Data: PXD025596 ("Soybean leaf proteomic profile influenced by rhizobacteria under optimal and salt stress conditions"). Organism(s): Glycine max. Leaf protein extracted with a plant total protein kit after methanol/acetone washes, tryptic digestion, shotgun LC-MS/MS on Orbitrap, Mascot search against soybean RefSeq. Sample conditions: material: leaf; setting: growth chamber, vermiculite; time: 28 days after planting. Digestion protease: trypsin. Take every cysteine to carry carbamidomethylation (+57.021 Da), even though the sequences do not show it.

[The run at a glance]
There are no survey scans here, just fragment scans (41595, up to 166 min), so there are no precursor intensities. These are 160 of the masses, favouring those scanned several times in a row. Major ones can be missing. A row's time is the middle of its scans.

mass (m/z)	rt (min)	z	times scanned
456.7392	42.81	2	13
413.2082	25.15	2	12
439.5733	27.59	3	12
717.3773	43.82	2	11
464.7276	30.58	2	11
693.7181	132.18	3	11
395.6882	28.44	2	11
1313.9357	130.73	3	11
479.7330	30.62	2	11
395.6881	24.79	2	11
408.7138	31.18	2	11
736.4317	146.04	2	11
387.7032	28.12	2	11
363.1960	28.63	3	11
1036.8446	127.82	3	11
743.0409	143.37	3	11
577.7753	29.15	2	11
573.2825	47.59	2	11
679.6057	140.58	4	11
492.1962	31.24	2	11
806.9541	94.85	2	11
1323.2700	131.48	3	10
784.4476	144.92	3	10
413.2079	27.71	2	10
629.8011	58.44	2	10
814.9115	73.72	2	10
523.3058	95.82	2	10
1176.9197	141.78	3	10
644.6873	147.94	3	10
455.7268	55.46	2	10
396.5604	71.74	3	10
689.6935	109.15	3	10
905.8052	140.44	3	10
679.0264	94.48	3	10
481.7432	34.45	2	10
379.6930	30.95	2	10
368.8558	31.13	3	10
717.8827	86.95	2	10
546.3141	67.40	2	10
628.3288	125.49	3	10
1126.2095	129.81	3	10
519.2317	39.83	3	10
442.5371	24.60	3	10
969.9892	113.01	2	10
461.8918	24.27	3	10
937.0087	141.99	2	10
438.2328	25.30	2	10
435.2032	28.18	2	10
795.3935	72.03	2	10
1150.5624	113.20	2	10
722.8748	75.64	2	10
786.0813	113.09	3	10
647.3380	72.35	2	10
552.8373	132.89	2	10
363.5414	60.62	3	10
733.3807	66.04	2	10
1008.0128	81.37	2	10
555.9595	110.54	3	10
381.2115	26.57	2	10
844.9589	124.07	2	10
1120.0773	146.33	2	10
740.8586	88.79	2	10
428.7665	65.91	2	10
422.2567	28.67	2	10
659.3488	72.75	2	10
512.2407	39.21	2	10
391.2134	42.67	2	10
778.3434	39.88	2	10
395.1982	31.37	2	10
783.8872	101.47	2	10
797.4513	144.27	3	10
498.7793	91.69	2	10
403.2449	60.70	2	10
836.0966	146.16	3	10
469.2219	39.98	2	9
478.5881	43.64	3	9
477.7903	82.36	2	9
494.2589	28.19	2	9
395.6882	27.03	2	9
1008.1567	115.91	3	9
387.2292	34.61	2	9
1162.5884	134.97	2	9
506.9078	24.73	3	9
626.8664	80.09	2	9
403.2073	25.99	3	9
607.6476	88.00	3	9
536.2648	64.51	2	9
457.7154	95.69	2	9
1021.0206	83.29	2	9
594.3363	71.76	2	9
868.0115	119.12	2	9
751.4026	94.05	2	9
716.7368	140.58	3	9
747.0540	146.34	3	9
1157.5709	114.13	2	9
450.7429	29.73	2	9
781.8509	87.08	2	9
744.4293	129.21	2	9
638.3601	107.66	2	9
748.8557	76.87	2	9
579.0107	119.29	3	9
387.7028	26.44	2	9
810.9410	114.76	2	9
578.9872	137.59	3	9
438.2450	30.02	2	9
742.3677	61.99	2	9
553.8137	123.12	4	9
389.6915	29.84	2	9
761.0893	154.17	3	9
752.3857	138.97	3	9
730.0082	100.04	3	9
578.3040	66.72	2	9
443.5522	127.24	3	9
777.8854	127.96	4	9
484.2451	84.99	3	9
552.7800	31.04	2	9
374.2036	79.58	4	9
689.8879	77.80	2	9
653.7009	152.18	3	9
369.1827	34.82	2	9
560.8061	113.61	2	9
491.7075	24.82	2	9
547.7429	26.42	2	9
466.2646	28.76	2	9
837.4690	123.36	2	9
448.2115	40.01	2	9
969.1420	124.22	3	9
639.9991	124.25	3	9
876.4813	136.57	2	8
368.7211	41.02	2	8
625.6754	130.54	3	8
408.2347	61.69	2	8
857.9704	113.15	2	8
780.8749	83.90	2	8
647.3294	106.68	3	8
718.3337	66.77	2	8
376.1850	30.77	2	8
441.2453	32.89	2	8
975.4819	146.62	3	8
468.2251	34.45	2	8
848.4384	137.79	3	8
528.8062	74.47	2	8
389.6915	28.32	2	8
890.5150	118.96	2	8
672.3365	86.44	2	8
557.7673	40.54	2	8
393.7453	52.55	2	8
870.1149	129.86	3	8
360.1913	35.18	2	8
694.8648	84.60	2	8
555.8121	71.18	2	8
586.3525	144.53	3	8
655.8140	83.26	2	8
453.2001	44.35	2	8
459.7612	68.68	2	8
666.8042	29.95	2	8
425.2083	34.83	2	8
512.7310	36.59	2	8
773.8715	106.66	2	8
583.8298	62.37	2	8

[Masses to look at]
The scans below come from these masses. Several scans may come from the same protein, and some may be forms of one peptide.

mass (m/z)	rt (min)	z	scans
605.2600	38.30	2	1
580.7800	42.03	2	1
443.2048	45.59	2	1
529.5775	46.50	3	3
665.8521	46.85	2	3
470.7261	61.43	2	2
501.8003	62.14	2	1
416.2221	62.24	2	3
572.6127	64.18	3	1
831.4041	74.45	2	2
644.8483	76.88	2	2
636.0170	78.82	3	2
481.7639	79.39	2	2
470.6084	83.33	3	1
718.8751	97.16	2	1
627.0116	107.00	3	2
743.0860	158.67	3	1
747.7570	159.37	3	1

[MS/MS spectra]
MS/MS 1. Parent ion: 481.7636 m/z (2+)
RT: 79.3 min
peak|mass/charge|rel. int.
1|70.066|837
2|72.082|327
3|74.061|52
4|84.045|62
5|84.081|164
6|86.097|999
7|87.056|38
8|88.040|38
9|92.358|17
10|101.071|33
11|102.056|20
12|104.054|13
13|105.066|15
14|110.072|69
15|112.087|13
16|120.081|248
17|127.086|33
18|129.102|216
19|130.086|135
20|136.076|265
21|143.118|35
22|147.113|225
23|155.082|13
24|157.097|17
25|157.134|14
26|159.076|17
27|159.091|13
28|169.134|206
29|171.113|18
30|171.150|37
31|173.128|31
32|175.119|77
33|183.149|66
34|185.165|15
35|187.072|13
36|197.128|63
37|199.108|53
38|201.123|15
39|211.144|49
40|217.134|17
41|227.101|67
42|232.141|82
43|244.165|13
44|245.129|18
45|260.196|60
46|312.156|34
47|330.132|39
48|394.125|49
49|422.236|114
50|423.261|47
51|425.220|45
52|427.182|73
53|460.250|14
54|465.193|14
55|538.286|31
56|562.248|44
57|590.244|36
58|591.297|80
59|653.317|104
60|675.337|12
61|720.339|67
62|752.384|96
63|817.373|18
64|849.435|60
Best hit: LPVDDYLK
How sure: 0.99
Marked peaks: P immonium (70.066), V immonium (72.082), K-17 immonium (84.081), L/I immonium (86.097), D immonium (88.040), y1-18 (129.102), y1-17 (130.086), Y immonium (136.076), y1 (147.113), internal PV-28 (169.134), a2 (183.149), internal PV (197.128), b2 (211.144), y2 (260.196), internal PVD (312.156), internal VDD (330.132), internal DDY (394.125), y3 (423.261), y7^2+ (425.220), internal PVDD (427.182), y4 (538.286), internal PVDDY (590.244), y5 (653.317), y6 (752.384), y7 (849.435)

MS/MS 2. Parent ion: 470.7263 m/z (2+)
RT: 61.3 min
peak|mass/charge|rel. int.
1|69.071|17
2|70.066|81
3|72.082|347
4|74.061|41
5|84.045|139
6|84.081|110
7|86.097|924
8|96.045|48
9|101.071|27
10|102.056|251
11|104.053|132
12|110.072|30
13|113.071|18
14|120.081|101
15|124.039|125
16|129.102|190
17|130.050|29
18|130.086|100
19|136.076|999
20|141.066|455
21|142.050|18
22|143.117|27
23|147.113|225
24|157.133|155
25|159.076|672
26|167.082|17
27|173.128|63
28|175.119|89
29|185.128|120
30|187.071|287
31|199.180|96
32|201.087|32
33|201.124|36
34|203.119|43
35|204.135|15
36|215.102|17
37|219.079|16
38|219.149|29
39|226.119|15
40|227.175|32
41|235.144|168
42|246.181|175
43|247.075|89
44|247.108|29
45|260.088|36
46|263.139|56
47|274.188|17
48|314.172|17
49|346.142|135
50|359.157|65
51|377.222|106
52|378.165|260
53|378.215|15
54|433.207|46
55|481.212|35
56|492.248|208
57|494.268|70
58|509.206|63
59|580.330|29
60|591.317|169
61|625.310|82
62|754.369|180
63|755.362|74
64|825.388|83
Best hit: GEYVDMVK
How sure: 0.99
Marked peaks: V immonium (72.082), E-18 immonium (84.045), K-17 immonium (84.081), E immonium (102.056), M immonium (104.053), y1-18 (129.102), y1-17 (130.086), Y immonium (136.076), y1 (147.113), a2 (159.076), b2 (187.071), internal VD (215.102), internal DM-28 (219.079), internal YV-28 (235.144), y2 (246.181), internal DM (247.075), internal YV (263.139), internal VDM (346.142), y3 (377.222), internal YVD (378.165), y7-18^2+ (433.207), y4 (492.248), internal YVDM (509.206), y5 (591.317)
Likely interfering peptide: IAEMGYVR, charge 2, m/z 469.74; its peaks: y1 (175.119), b2 (185.128), y2 (274.188), b3 (314.172), y4 (494.268), y5 (625.310), y7 (825.388)

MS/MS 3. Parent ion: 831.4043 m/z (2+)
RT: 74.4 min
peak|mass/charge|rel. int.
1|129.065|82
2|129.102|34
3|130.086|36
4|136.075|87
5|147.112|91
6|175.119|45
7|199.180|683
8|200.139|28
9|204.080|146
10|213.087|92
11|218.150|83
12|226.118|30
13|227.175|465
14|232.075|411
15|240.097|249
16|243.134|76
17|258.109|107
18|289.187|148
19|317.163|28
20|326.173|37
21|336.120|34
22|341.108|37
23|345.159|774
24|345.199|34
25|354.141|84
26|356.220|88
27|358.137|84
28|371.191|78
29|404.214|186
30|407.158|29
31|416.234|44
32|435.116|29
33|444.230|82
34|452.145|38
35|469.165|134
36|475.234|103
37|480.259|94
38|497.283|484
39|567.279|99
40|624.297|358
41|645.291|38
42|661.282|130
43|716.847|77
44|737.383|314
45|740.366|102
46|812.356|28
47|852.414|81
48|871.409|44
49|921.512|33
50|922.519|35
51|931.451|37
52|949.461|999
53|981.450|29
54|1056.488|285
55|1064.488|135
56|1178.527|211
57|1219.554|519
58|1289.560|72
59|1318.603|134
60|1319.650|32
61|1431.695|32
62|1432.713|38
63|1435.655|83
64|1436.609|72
Best hit: LLEQNDPDLGYDAAK
How sure: 0.99
Marked peaks: y1-18 (129.102), y1-17 (130.086), Y immonium (136.075), y1 (147.112), a2 (199.180), y2-18 (200.139), internal DP (213.087), y2 (218.150), b2 (227.175), internal EQ-18 (240.097), internal LE (243.134), internal EQ (258.109), y3 (289.187), internal PDL (326.173), internal GYD (336.120), b3 (356.220), internal QND (358.137), internal LEQ (371.191), y4 (404.214), internal GYDA (407.158), y9^2+ (475.234), y5 (567.279), y6 (624.297), y12-17^2+ (645.291), internal PDLGYD (661.282), y7 (737.383), y8 (852.414), y9-18 (931.451), y9 (949.461), y10 (1064.488), y11 (1178.527), y12-17 (1289.560)

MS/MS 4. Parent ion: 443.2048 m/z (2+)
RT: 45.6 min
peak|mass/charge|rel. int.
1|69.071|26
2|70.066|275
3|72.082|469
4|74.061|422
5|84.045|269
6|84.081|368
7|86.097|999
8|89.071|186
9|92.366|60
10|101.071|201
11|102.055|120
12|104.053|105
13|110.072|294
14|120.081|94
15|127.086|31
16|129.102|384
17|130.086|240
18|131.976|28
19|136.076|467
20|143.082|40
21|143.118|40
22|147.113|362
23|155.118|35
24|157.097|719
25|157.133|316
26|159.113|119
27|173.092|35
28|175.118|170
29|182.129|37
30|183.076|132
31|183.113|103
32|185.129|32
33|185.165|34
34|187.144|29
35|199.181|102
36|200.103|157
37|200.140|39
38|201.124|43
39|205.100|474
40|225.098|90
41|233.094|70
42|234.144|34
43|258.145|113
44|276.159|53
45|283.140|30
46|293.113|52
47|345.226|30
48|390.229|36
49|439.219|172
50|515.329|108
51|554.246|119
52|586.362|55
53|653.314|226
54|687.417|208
Best hit: TMVDYEK
How sure: 0.99
Marked peaks: V immonium (72.082), a1 (74.061), E-18 immonium (84.045), K-17 immonium (84.081), E immonium (102.055), M immonium (104.053), y1-18 (129.102), y1-17 (130.086), Y immonium (136.076), y1 (147.113), a2 (205.100), b2 (233.094), y2-18 (258.145), y2 (276.159), y3 (439.219), y4 (554.246), y5 (653.314)

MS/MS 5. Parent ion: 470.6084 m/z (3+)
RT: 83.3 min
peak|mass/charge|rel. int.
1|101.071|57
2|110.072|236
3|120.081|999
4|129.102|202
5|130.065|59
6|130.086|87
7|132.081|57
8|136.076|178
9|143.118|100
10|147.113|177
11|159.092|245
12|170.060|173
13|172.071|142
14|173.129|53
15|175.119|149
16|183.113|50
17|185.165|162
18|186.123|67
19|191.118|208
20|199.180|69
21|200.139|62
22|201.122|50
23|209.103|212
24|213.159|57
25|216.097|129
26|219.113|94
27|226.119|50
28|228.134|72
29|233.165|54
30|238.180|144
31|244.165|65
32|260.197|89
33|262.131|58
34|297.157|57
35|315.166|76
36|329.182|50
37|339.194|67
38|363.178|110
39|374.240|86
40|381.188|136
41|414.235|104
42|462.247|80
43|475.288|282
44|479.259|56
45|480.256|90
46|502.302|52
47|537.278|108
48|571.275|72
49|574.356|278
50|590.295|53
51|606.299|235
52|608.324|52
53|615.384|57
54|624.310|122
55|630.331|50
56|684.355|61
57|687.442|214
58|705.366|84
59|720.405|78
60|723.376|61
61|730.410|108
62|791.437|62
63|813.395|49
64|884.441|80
Best hit: HAATVGSVLVTNLK
How sure: 0.99
Marked peaks: H immonium (110.072), y1-18 (129.102), y1-17 (130.086), y1 (147.113), b2 (209.103), y2 (260.197), b3-18 (262.131), internal VTN-18 (297.157), internal VTN (315.166), internal TNL (329.182), b4-18 (363.178), y3 (374.240), b4 (381.188), b5-18 (462.247), y4 (475.288), b5 (480.256), b6 (537.278), y5 (574.356), b7-18 (606.299), b7 (624.310), y6 (687.442), b8-18 (705.366), b8 (723.376)

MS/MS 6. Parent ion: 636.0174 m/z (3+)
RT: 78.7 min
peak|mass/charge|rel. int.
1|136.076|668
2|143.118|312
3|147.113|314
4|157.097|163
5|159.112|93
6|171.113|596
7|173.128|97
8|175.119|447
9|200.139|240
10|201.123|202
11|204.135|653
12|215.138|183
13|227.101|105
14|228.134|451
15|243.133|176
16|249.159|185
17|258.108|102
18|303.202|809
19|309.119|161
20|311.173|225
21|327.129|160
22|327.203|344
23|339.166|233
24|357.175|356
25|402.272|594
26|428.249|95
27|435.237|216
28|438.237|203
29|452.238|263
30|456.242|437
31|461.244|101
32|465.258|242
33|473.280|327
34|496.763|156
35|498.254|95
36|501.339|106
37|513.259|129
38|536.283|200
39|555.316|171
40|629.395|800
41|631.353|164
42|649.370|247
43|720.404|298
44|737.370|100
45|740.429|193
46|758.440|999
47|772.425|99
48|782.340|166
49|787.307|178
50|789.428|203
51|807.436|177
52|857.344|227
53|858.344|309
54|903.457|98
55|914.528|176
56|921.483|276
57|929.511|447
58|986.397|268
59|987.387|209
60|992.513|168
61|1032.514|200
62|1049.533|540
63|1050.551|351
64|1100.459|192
Best hit: TPVHTIASNAGVEGAVVVGK
How sure: 0.99
Marked peaks: y1 (147.113), internal GV (157.097), a2 (171.113), y2 (204.135), internal TI (215.138), internal AGV (228.134), internal EGA (258.108), y3 (303.202), internal GAVV (327.203), internal AGVE (357.175), y4 (402.272), b4 (435.237), b9-18^2+ (452.238), b9^2+ (461.244), b10^2+ (496.763), y5 (501.339), b5 (536.283), y7 (629.395), b6-18 (631.353), b6 (649.370), b7 (720.404), y8-18 (740.429), y8 (758.440), b8-18 (789.428), b8 (807.436), b9-18 (903.457), y10 (914.528), b9 (921.483), b10 (992.513), b11-17 (1032.514), b11 (1049.533)

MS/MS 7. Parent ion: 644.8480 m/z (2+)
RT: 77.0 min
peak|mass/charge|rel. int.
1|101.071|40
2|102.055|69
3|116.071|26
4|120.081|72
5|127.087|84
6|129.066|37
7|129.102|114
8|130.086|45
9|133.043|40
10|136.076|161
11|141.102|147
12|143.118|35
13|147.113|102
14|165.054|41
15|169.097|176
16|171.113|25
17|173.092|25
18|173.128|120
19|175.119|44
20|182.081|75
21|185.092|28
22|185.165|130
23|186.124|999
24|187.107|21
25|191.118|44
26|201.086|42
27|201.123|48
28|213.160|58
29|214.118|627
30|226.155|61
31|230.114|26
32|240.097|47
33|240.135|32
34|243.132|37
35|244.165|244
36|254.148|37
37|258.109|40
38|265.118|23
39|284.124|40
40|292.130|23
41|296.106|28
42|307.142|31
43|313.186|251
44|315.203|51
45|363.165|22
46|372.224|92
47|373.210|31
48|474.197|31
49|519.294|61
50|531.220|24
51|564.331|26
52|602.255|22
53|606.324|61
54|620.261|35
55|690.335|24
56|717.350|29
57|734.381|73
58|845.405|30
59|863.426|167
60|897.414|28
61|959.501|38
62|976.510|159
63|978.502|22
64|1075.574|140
Best hit: NVVIEQSFGAPK
How sure: 0.99
Marked peaks: Q immonium (101.071), E immonium (102.055), F immonium (120.081), internal GA (129.066), y1-18 (129.102), y1-17 (130.086), internal AP-28 (141.102), y1 (147.113), internal AP (169.097), internal VI-28 (185.165), a2 (186.124), internal VI (213.160), b2 (214.118), y2-18 (226.155), internal EQ-28 (230.114), internal EQ-18 (240.097), internal IE (243.132), y2 (244.165), internal EQ (258.109), internal SFG (292.130), b3 (313.186), y3 (315.203), internal QSF (363.165), y4 (372.224), y5 (519.294), y6 (606.324), y7-17 (717.350), y7 (734.381), y8 (863.426), y9 (976.510), y10 (1075.574)

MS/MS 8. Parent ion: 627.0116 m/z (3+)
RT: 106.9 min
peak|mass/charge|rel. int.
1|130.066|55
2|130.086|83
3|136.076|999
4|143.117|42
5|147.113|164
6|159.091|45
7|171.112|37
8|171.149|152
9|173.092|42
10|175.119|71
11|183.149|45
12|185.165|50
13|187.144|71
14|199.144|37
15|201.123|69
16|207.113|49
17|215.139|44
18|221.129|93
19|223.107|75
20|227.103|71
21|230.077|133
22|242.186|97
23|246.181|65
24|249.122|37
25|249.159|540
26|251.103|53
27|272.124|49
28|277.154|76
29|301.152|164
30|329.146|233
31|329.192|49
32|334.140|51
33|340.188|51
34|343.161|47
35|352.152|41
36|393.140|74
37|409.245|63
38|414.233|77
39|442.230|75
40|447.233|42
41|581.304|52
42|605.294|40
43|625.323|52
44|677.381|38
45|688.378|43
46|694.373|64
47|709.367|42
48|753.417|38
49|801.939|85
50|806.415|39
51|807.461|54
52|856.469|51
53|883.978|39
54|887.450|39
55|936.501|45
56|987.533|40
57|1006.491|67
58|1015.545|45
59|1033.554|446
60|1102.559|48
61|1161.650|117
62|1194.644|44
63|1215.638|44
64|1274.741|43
Best hit: LYGGDVLKPEILGDYVK
How sure: 0.99
Marked peaks: y1-17 (130.086), Y immonium (136.076), internal LG-28 (143.117), y1 (147.113), internal LG (171.112), internal PE (227.103), internal GGD (230.077), internal LK (242.186), y2 (246.181), a2 (249.159), internal GDV (272.124), b2 (277.154), internal GGDV (329.146), internal PEI (340.188), internal YGGD (393.140), y3 (409.245), b6 (605.294), internal PEILGD (625.323), y6 (694.373), y15^2+ (801.939), y7 (807.461), y8 (936.501), y9-18 (1015.545), y9 (1033.554), y10 (1161.650), y11 (1274.741)
Likely interfering peptide: VVSYTIIDGELLQHYK, charge 3, m/z 626.67; its peaks: b2 (199.144), y3 (447.233), y5 (688.378), y9 (1102.559), y10 (1215.638)

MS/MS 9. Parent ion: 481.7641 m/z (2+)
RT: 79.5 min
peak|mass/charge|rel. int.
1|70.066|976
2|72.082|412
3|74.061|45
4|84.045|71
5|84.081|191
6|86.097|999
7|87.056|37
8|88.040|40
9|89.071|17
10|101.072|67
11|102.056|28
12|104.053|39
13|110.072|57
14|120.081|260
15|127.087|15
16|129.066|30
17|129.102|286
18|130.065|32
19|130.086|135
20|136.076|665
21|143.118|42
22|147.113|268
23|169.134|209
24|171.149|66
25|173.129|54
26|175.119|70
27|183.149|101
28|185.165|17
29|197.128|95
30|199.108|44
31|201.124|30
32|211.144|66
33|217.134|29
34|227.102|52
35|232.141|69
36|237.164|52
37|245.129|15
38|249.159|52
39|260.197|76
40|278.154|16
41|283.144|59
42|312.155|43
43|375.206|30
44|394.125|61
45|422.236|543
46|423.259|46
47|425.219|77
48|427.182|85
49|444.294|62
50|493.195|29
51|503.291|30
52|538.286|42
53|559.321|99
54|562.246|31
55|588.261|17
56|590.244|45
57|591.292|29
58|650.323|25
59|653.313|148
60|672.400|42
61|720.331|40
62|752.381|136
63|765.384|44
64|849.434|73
Same precursor as scan 1 and at about the same time. Recurring here: scan 1's y1, y2, y3, y4, y5, y6, y7 and y7^2+.
Best hit: LPVDDYLK
How sure: 0.99
Marked peaks: P immonium (70.066), V immonium (72.082), K-17 immonium (84.081), L/I immonium (86.097), D immonium (88.040), y1-18 (129.102), y1-17 (130.086), Y immonium (136.076), y1 (147.113), internal PV-28 (169.134), a2 (183.149), internal PV (197.128), b2 (211.144), y2 (260.197), internal PVD (312.155), internal DDY (394.125), y3 (423.259), y7^2+ (425.219), internal PVDD (427.182), internal VDDY (493.195), y4 (538.286), internal PVDDY (590.244), y5 (653.313), y6 (752.381), y7 (849.434)

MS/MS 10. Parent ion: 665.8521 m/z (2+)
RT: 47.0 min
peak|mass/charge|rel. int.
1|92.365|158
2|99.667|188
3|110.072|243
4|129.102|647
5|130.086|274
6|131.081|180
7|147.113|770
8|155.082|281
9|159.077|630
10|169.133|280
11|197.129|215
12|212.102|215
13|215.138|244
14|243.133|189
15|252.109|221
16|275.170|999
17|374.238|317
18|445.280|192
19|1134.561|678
Best hit: VPGGSSSGSAVAVGAK
How sure: 0.90
Marked peaks: y1-18 (129.102), y1-17 (130.086), internal SA-28 (131.081), y1 (147.113), internal PG (155.082), internal SA (159.077), a2 (169.133), b2 (197.129), internal PGG (212.102), y3 (275.170), y4 (374.238), y5 (445.280), y14 (1134.561)

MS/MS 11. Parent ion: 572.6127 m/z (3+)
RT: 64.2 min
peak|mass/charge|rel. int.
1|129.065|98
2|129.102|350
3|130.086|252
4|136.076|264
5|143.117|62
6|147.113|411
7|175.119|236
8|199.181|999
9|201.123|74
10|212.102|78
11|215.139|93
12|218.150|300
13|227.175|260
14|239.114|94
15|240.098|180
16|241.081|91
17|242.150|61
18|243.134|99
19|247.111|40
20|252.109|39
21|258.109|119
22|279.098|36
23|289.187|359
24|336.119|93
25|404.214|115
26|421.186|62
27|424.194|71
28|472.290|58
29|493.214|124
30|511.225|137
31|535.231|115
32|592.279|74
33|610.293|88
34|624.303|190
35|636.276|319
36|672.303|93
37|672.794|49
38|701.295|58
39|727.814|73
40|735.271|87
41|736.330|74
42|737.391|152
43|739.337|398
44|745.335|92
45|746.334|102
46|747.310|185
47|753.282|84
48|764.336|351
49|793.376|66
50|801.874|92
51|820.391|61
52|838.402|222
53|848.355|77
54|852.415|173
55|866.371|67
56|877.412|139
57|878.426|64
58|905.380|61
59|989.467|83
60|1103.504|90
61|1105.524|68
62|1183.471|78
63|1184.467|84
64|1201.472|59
Best hit: LLEQENHDLGYDAAK
How sure: 0.99
Marked peaks: y1-18 (129.102), y1-17 (130.086), Y immonium (136.076), y1 (147.113), a2 (199.181), y2-17 (201.123), internal LE-28 (215.139), y2 (218.150), b2 (227.175), internal EQ-18 (240.098), internal LE (243.134), internal NH (252.109), internal EQ (258.109), internal YD (279.098), y3 (289.187), internal GYD (336.119), y4 (404.214), y6 (624.303), y12-17^2+ (672.303), y13-18^2+ (736.330), y7 (737.391), y13^2+ (745.335), y14^2+ (801.874), y8 (852.415), y9 (989.467), y10 (1103.504)
Likely interfering peptide: HTGQSVEVIQTNMDR, charge 3, m/z 572.28; its peaks: y1 (175.119), b2 (239.114), y3 (421.186), b4 (424.194), b5 (511.225), y4 (535.231), b6 (610.293), y5 (636.276), b7 (739.337), y6 (764.336), b8 (838.402), y9 (1105.524)

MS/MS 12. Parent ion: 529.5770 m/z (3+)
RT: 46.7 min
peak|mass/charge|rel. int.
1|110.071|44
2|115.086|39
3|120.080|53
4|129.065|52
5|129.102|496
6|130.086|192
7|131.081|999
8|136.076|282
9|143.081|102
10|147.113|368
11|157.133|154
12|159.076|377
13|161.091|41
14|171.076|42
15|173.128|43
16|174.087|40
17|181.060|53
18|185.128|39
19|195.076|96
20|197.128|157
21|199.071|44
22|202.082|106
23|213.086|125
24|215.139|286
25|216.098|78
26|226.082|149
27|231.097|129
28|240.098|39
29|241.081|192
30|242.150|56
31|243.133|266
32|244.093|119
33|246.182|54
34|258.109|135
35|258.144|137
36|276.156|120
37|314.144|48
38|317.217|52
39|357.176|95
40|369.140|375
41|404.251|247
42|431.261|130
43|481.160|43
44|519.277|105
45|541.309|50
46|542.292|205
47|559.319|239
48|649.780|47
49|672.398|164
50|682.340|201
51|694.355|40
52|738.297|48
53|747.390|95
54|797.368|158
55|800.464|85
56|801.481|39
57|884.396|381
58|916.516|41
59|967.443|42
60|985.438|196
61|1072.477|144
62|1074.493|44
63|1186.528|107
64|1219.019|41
Best hit: SAIENSTSDYDKEK
How sure: 0.99
Marked peaks: y1-18 (129.102), y1-17 (130.086), a2 (131.081), Y immonium (136.076), y1 (147.113), internal AI-28 (157.133), b2 (159.076), internal NS-28 (174.087), internal AI (185.128), internal NS (202.082), internal IE-28 (215.139), internal EN-28 (216.098), internal EN-18 (226.082), internal IE (243.133), internal EN (244.093), y2-18 (258.144), y2 (276.156), internal IEN (357.176), y3 (404.251), internal SDYD (481.160), y4 (519.277), y5 (682.340), y6 (797.368), y7 (884.396), y8-18 (967.443), y8 (985.438), y9 (1072.477), y10 (1186.528)

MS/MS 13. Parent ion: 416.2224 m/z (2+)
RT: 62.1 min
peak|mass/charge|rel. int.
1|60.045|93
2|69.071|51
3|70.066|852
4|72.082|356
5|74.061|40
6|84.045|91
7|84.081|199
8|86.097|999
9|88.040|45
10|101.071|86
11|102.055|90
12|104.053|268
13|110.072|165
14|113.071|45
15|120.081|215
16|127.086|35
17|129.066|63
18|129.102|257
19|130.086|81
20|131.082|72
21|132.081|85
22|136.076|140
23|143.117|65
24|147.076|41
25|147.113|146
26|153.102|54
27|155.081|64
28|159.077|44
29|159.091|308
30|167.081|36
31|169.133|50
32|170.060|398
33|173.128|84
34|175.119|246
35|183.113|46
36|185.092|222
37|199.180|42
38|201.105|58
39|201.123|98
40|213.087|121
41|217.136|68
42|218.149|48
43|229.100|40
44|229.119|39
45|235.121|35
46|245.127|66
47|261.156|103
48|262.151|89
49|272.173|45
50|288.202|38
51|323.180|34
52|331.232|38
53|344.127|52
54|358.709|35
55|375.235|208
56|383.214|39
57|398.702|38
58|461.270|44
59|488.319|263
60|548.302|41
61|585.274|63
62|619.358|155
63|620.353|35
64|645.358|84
Best hit: DPMILSR
How sure: 0.95
Marked peaks: S immonium (60.045), P immonium (70.066), L/I immonium (86.097), a1 (88.040), M immonium (104.053), internal LS-28 (173.128), y1 (175.119), internal LS-18 (183.113), a2 (185.092), internal PM-28 (201.105), internal LS (201.123), b2 (213.087), internal PM (229.100), y2-17 (245.127), y2 (262.151), b3 (344.127), y6^2+ (358.709), y3 (375.235), y4 (488.319), y5 (619.358)

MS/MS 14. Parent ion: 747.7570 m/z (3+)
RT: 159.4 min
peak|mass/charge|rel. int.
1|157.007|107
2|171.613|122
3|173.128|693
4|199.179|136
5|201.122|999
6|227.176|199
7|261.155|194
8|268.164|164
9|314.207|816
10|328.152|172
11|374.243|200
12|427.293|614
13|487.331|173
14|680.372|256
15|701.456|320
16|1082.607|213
Best hit: SLLIIAEDVESDALATLILNK
How sure: 0.90
Marked peaks: a2 (173.128), internal LL-28 (199.179), b2 (201.122), internal LL (227.176), y2 (261.155), b3 (314.207), y3 (374.243), b4 (427.293), y4 (487.331), y6 (701.456)

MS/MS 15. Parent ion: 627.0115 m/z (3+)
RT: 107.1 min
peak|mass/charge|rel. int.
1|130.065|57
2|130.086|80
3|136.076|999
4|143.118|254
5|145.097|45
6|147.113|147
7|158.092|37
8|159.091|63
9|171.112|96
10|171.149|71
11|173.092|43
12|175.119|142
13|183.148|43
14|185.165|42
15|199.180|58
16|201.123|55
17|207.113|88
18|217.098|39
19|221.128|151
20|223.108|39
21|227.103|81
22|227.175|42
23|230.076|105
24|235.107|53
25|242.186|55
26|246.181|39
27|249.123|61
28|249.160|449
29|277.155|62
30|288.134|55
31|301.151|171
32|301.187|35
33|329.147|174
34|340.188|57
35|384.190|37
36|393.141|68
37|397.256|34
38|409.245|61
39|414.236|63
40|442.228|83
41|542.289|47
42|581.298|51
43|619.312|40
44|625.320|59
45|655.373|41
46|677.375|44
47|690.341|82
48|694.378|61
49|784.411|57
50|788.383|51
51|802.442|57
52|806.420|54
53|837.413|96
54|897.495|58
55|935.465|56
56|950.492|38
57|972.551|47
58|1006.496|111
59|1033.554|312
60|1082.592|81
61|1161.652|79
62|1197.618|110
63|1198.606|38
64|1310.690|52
The same precursor as scan 8 and at about the same time. Shared peaks include that scan's b2, y1, y2, y3, y6, y9 and y10.
Best hit: LYGGDVLKPEILGDYVK
How sure: 0.99
Marked peaks: y1-17 (130.086), Y immonium (136.076), y1 (147.113), internal GGD (230.076), y2 (246.181), a2 (249.160), b2 (277.155), internal GGDV (329.147), internal PEI (340.188), internal YGGD (393.141), y3 (409.245), y5 (581.298), internal PEILGD (625.320), y6 (694.378), y9 (1033.554), y10 (1161.652)

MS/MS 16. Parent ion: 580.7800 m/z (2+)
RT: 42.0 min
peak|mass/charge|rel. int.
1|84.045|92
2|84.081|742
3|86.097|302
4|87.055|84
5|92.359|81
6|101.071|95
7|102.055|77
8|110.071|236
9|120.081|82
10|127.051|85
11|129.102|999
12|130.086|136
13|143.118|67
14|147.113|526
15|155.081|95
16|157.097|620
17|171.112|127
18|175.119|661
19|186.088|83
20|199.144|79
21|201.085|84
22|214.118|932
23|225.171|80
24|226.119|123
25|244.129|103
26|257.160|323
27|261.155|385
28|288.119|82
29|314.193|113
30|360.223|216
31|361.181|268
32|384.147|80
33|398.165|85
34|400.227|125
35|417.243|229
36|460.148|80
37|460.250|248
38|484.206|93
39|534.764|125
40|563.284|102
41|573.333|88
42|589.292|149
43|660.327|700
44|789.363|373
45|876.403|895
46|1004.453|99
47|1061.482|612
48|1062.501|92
Best hit: VGGASEAEVGER
How sure: 0.99
Marked peaks: E-18 immonium (84.045), E immonium (102.055), a2 (129.102), b2 (157.097), y1 (175.119), internal GGA (186.088), internal EA (201.085), b3 (214.118), internal ASE (288.119), y3 (361.181), y4 (460.250), y5 (589.292), y6 (660.327), y7 (789.363), y8 (876.403), y10 (1004.453), y11 (1061.482)

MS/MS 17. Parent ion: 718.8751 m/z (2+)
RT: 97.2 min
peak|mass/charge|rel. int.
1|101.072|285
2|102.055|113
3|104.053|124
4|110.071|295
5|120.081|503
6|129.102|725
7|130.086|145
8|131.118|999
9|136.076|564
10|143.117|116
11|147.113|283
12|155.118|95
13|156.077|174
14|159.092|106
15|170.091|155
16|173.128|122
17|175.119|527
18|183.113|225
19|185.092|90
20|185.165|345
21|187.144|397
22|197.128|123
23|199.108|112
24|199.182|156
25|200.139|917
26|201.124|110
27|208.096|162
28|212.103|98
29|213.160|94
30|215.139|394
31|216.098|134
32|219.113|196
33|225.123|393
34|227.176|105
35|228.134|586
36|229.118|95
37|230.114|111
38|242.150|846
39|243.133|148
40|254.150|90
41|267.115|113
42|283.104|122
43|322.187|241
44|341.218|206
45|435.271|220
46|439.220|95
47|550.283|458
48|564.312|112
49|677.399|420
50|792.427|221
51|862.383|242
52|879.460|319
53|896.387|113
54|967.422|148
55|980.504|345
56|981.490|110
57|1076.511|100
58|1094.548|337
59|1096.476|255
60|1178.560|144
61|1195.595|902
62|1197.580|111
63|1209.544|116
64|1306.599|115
Best hit: LQTNTSDLEIFR
How sure: 0.99
Marked peaks: Q immonium (101.072), E immonium (102.055), F immonium (120.081), y1 (175.119), b2-17 (225.123), b2 (242.150), y2 (322.187), y3 (435.271), y4 (564.312), y5 (677.399), y6 (792.427), y7 (879.460), y8 (980.504), y9 (1094.548), y10-17 (1178.560), y10 (1195.595)

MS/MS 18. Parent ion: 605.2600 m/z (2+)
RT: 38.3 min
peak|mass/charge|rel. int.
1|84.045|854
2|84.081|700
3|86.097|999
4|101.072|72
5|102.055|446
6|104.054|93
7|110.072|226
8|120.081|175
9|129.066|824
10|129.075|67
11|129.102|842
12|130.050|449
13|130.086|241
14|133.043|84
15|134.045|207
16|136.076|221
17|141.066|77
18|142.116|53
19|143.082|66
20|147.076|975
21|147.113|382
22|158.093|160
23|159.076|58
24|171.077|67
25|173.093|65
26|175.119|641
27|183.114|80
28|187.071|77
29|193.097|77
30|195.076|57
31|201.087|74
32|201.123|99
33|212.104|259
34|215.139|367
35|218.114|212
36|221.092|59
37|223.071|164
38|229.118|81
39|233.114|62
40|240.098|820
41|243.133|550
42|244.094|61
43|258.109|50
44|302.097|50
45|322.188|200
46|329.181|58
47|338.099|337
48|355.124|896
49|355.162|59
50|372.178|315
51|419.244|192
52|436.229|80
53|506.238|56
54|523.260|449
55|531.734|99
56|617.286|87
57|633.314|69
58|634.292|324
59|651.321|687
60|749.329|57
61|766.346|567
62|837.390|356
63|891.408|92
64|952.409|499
Best hit: EQDADQSNFR
How sure: 0.99
Marked peaks: E-18 immonium (84.045), Q immonium (101.072), a1 (102.055), F immonium (120.081), y1-17 (158.093), y1 (175.119), b2-18 (240.098), b2 (258.109), internal DAD (302.097), y2 (322.188), b3-18 (355.124), y3 (436.229), y4-17 (506.238), y4 (523.260), y9-18^2+ (531.734), y5-18 (633.314), y5-17 (634.292), y5 (651.321), y6-17 (749.329), y6 (766.346), y7 (837.390), y8 (952.409)

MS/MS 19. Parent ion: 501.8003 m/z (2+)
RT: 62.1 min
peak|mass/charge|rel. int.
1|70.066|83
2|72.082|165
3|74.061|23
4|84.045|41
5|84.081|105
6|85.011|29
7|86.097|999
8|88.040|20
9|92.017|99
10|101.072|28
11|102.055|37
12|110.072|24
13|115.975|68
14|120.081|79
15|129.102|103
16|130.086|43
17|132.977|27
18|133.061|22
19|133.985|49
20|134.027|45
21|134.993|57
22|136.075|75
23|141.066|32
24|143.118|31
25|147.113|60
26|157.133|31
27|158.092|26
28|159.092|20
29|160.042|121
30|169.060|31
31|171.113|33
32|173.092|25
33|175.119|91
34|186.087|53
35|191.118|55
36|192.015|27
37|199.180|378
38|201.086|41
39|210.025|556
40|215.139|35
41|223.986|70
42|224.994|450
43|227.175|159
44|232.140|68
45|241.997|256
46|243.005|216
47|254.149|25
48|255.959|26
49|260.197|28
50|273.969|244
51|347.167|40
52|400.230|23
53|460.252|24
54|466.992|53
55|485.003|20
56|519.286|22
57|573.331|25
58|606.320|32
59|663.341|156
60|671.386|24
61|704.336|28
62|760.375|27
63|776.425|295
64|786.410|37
Best hit: IILGSSSVAR
How sure: 0.99
Marked peaks: V immonium (72.082), L/I immonium (86.097), y1-17 (158.092), y1 (175.119), a2 (199.180), b2 (227.175), y5 (519.286), y6 (606.320), y7 (663.341), y8 (776.425)

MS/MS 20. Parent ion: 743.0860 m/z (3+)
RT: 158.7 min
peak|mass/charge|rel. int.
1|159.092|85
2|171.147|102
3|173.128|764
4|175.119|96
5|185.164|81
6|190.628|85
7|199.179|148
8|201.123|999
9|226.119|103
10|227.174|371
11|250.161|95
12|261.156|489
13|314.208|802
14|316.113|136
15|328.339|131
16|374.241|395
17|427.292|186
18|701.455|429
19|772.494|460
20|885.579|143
Best hit: SLLIVAEDVESDALATLILNK
How sure: 0.90
Marked peaks: a2 (173.128), internal LL-28 (199.179), b2 (201.123), internal LL (227.174), y2 (261.156), b3 (314.208), internal AED (316.113), y3 (374.241), b4 (427.292), y6 (701.455), y7 (772.494), y8 (885.579)

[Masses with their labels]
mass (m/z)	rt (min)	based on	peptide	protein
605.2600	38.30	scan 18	EQDADQSNFR	eRF1/Pelota-like N-terminal domain-containing protein (A0A0R0I9D1)
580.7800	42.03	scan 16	VGGASEAEVGER	a variant or close relative of Chaperonin CPN60-2, mitochondrial (I1LCI1)
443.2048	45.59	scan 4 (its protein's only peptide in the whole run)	TMVDYEK	Protein FLX-like 3 (A0A0R0GY69) (rests on one peptide)
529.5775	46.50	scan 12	SAIENSTSDYDKEK	Chaperonin CPN60-2, mitochondrial (I1LCI1)
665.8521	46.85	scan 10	VPGGSSSGSAVAVGAK	Amidase domain-containing protein (I1LBD3)
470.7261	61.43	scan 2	GEYVDMVK	Chaperonin CPN60-2, mitochondrial (I1LCI1)
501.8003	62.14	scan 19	IILGSSSVAR	Maf-like protein (C6THM0)
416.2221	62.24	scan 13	DPMILSR	Amidase domain-containing protein (I1LBD3)
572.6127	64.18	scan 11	LLEQENHDLGYDAAK	a variant or close relative of Chaperonin CPN60-2, mitochondrial (I1LCI1)
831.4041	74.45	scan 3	LLEQNDPDLGYDAAK	Chaperonin CPN60-2, mitochondrial (I1LCI1)
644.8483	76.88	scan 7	NVVIEQSFGAPK	Chaperonin CPN60-2, mitochondrial (I1LCI1)
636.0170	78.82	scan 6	TPVHTIASNAGVEGAVVVGK	Chaperonin CPN60-2, mitochondrial (I1LCI1)
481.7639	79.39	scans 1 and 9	LPVDDYLK	Maf-like protein (C6THM0)
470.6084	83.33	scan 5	HAATVGSVLVTNLK	Maf-like protein (C6THM0)
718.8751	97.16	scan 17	LQTNTSDLEIFR	Amidase domain-containing protein (I1LBD3)
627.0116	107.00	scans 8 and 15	LYGGDVLKPEILGDYVK	Amidase domain-containing protein (I1LBD3)
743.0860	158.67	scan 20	SLLIVAEDVESDALATLILNK	a variant or close relative of Chaperonin CPN60-2, mitochondrial (I1LCI1)
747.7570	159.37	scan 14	SLLIIAEDVESDALATLILNK	a variant or close relative of Chaperonin CPN60-2, mitochondrial (I1LCI1)

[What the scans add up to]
- Scans 1, 5, 9 and 19: 3 peptides of Maf-like protein (C6THM0). These scans cover residues 8-17, 64-71 and 112-125 of its 201 residues.
- Scans 2, 3, 6, 7, 11, 12, 14, 16 and 20: 9 peptides of Chaperonin CPN60-2, mitochondrial (LOC100818544, I1LCI1) or of its close relatives.
- Scans 8, 10, 13, 15 and 17: 4 peptides of Amidase domain-containing protein (LOC100807674, I1LBD3). These scans cover residues 107-122, 176-182, 230-246 and 355-366 of its 433 residues.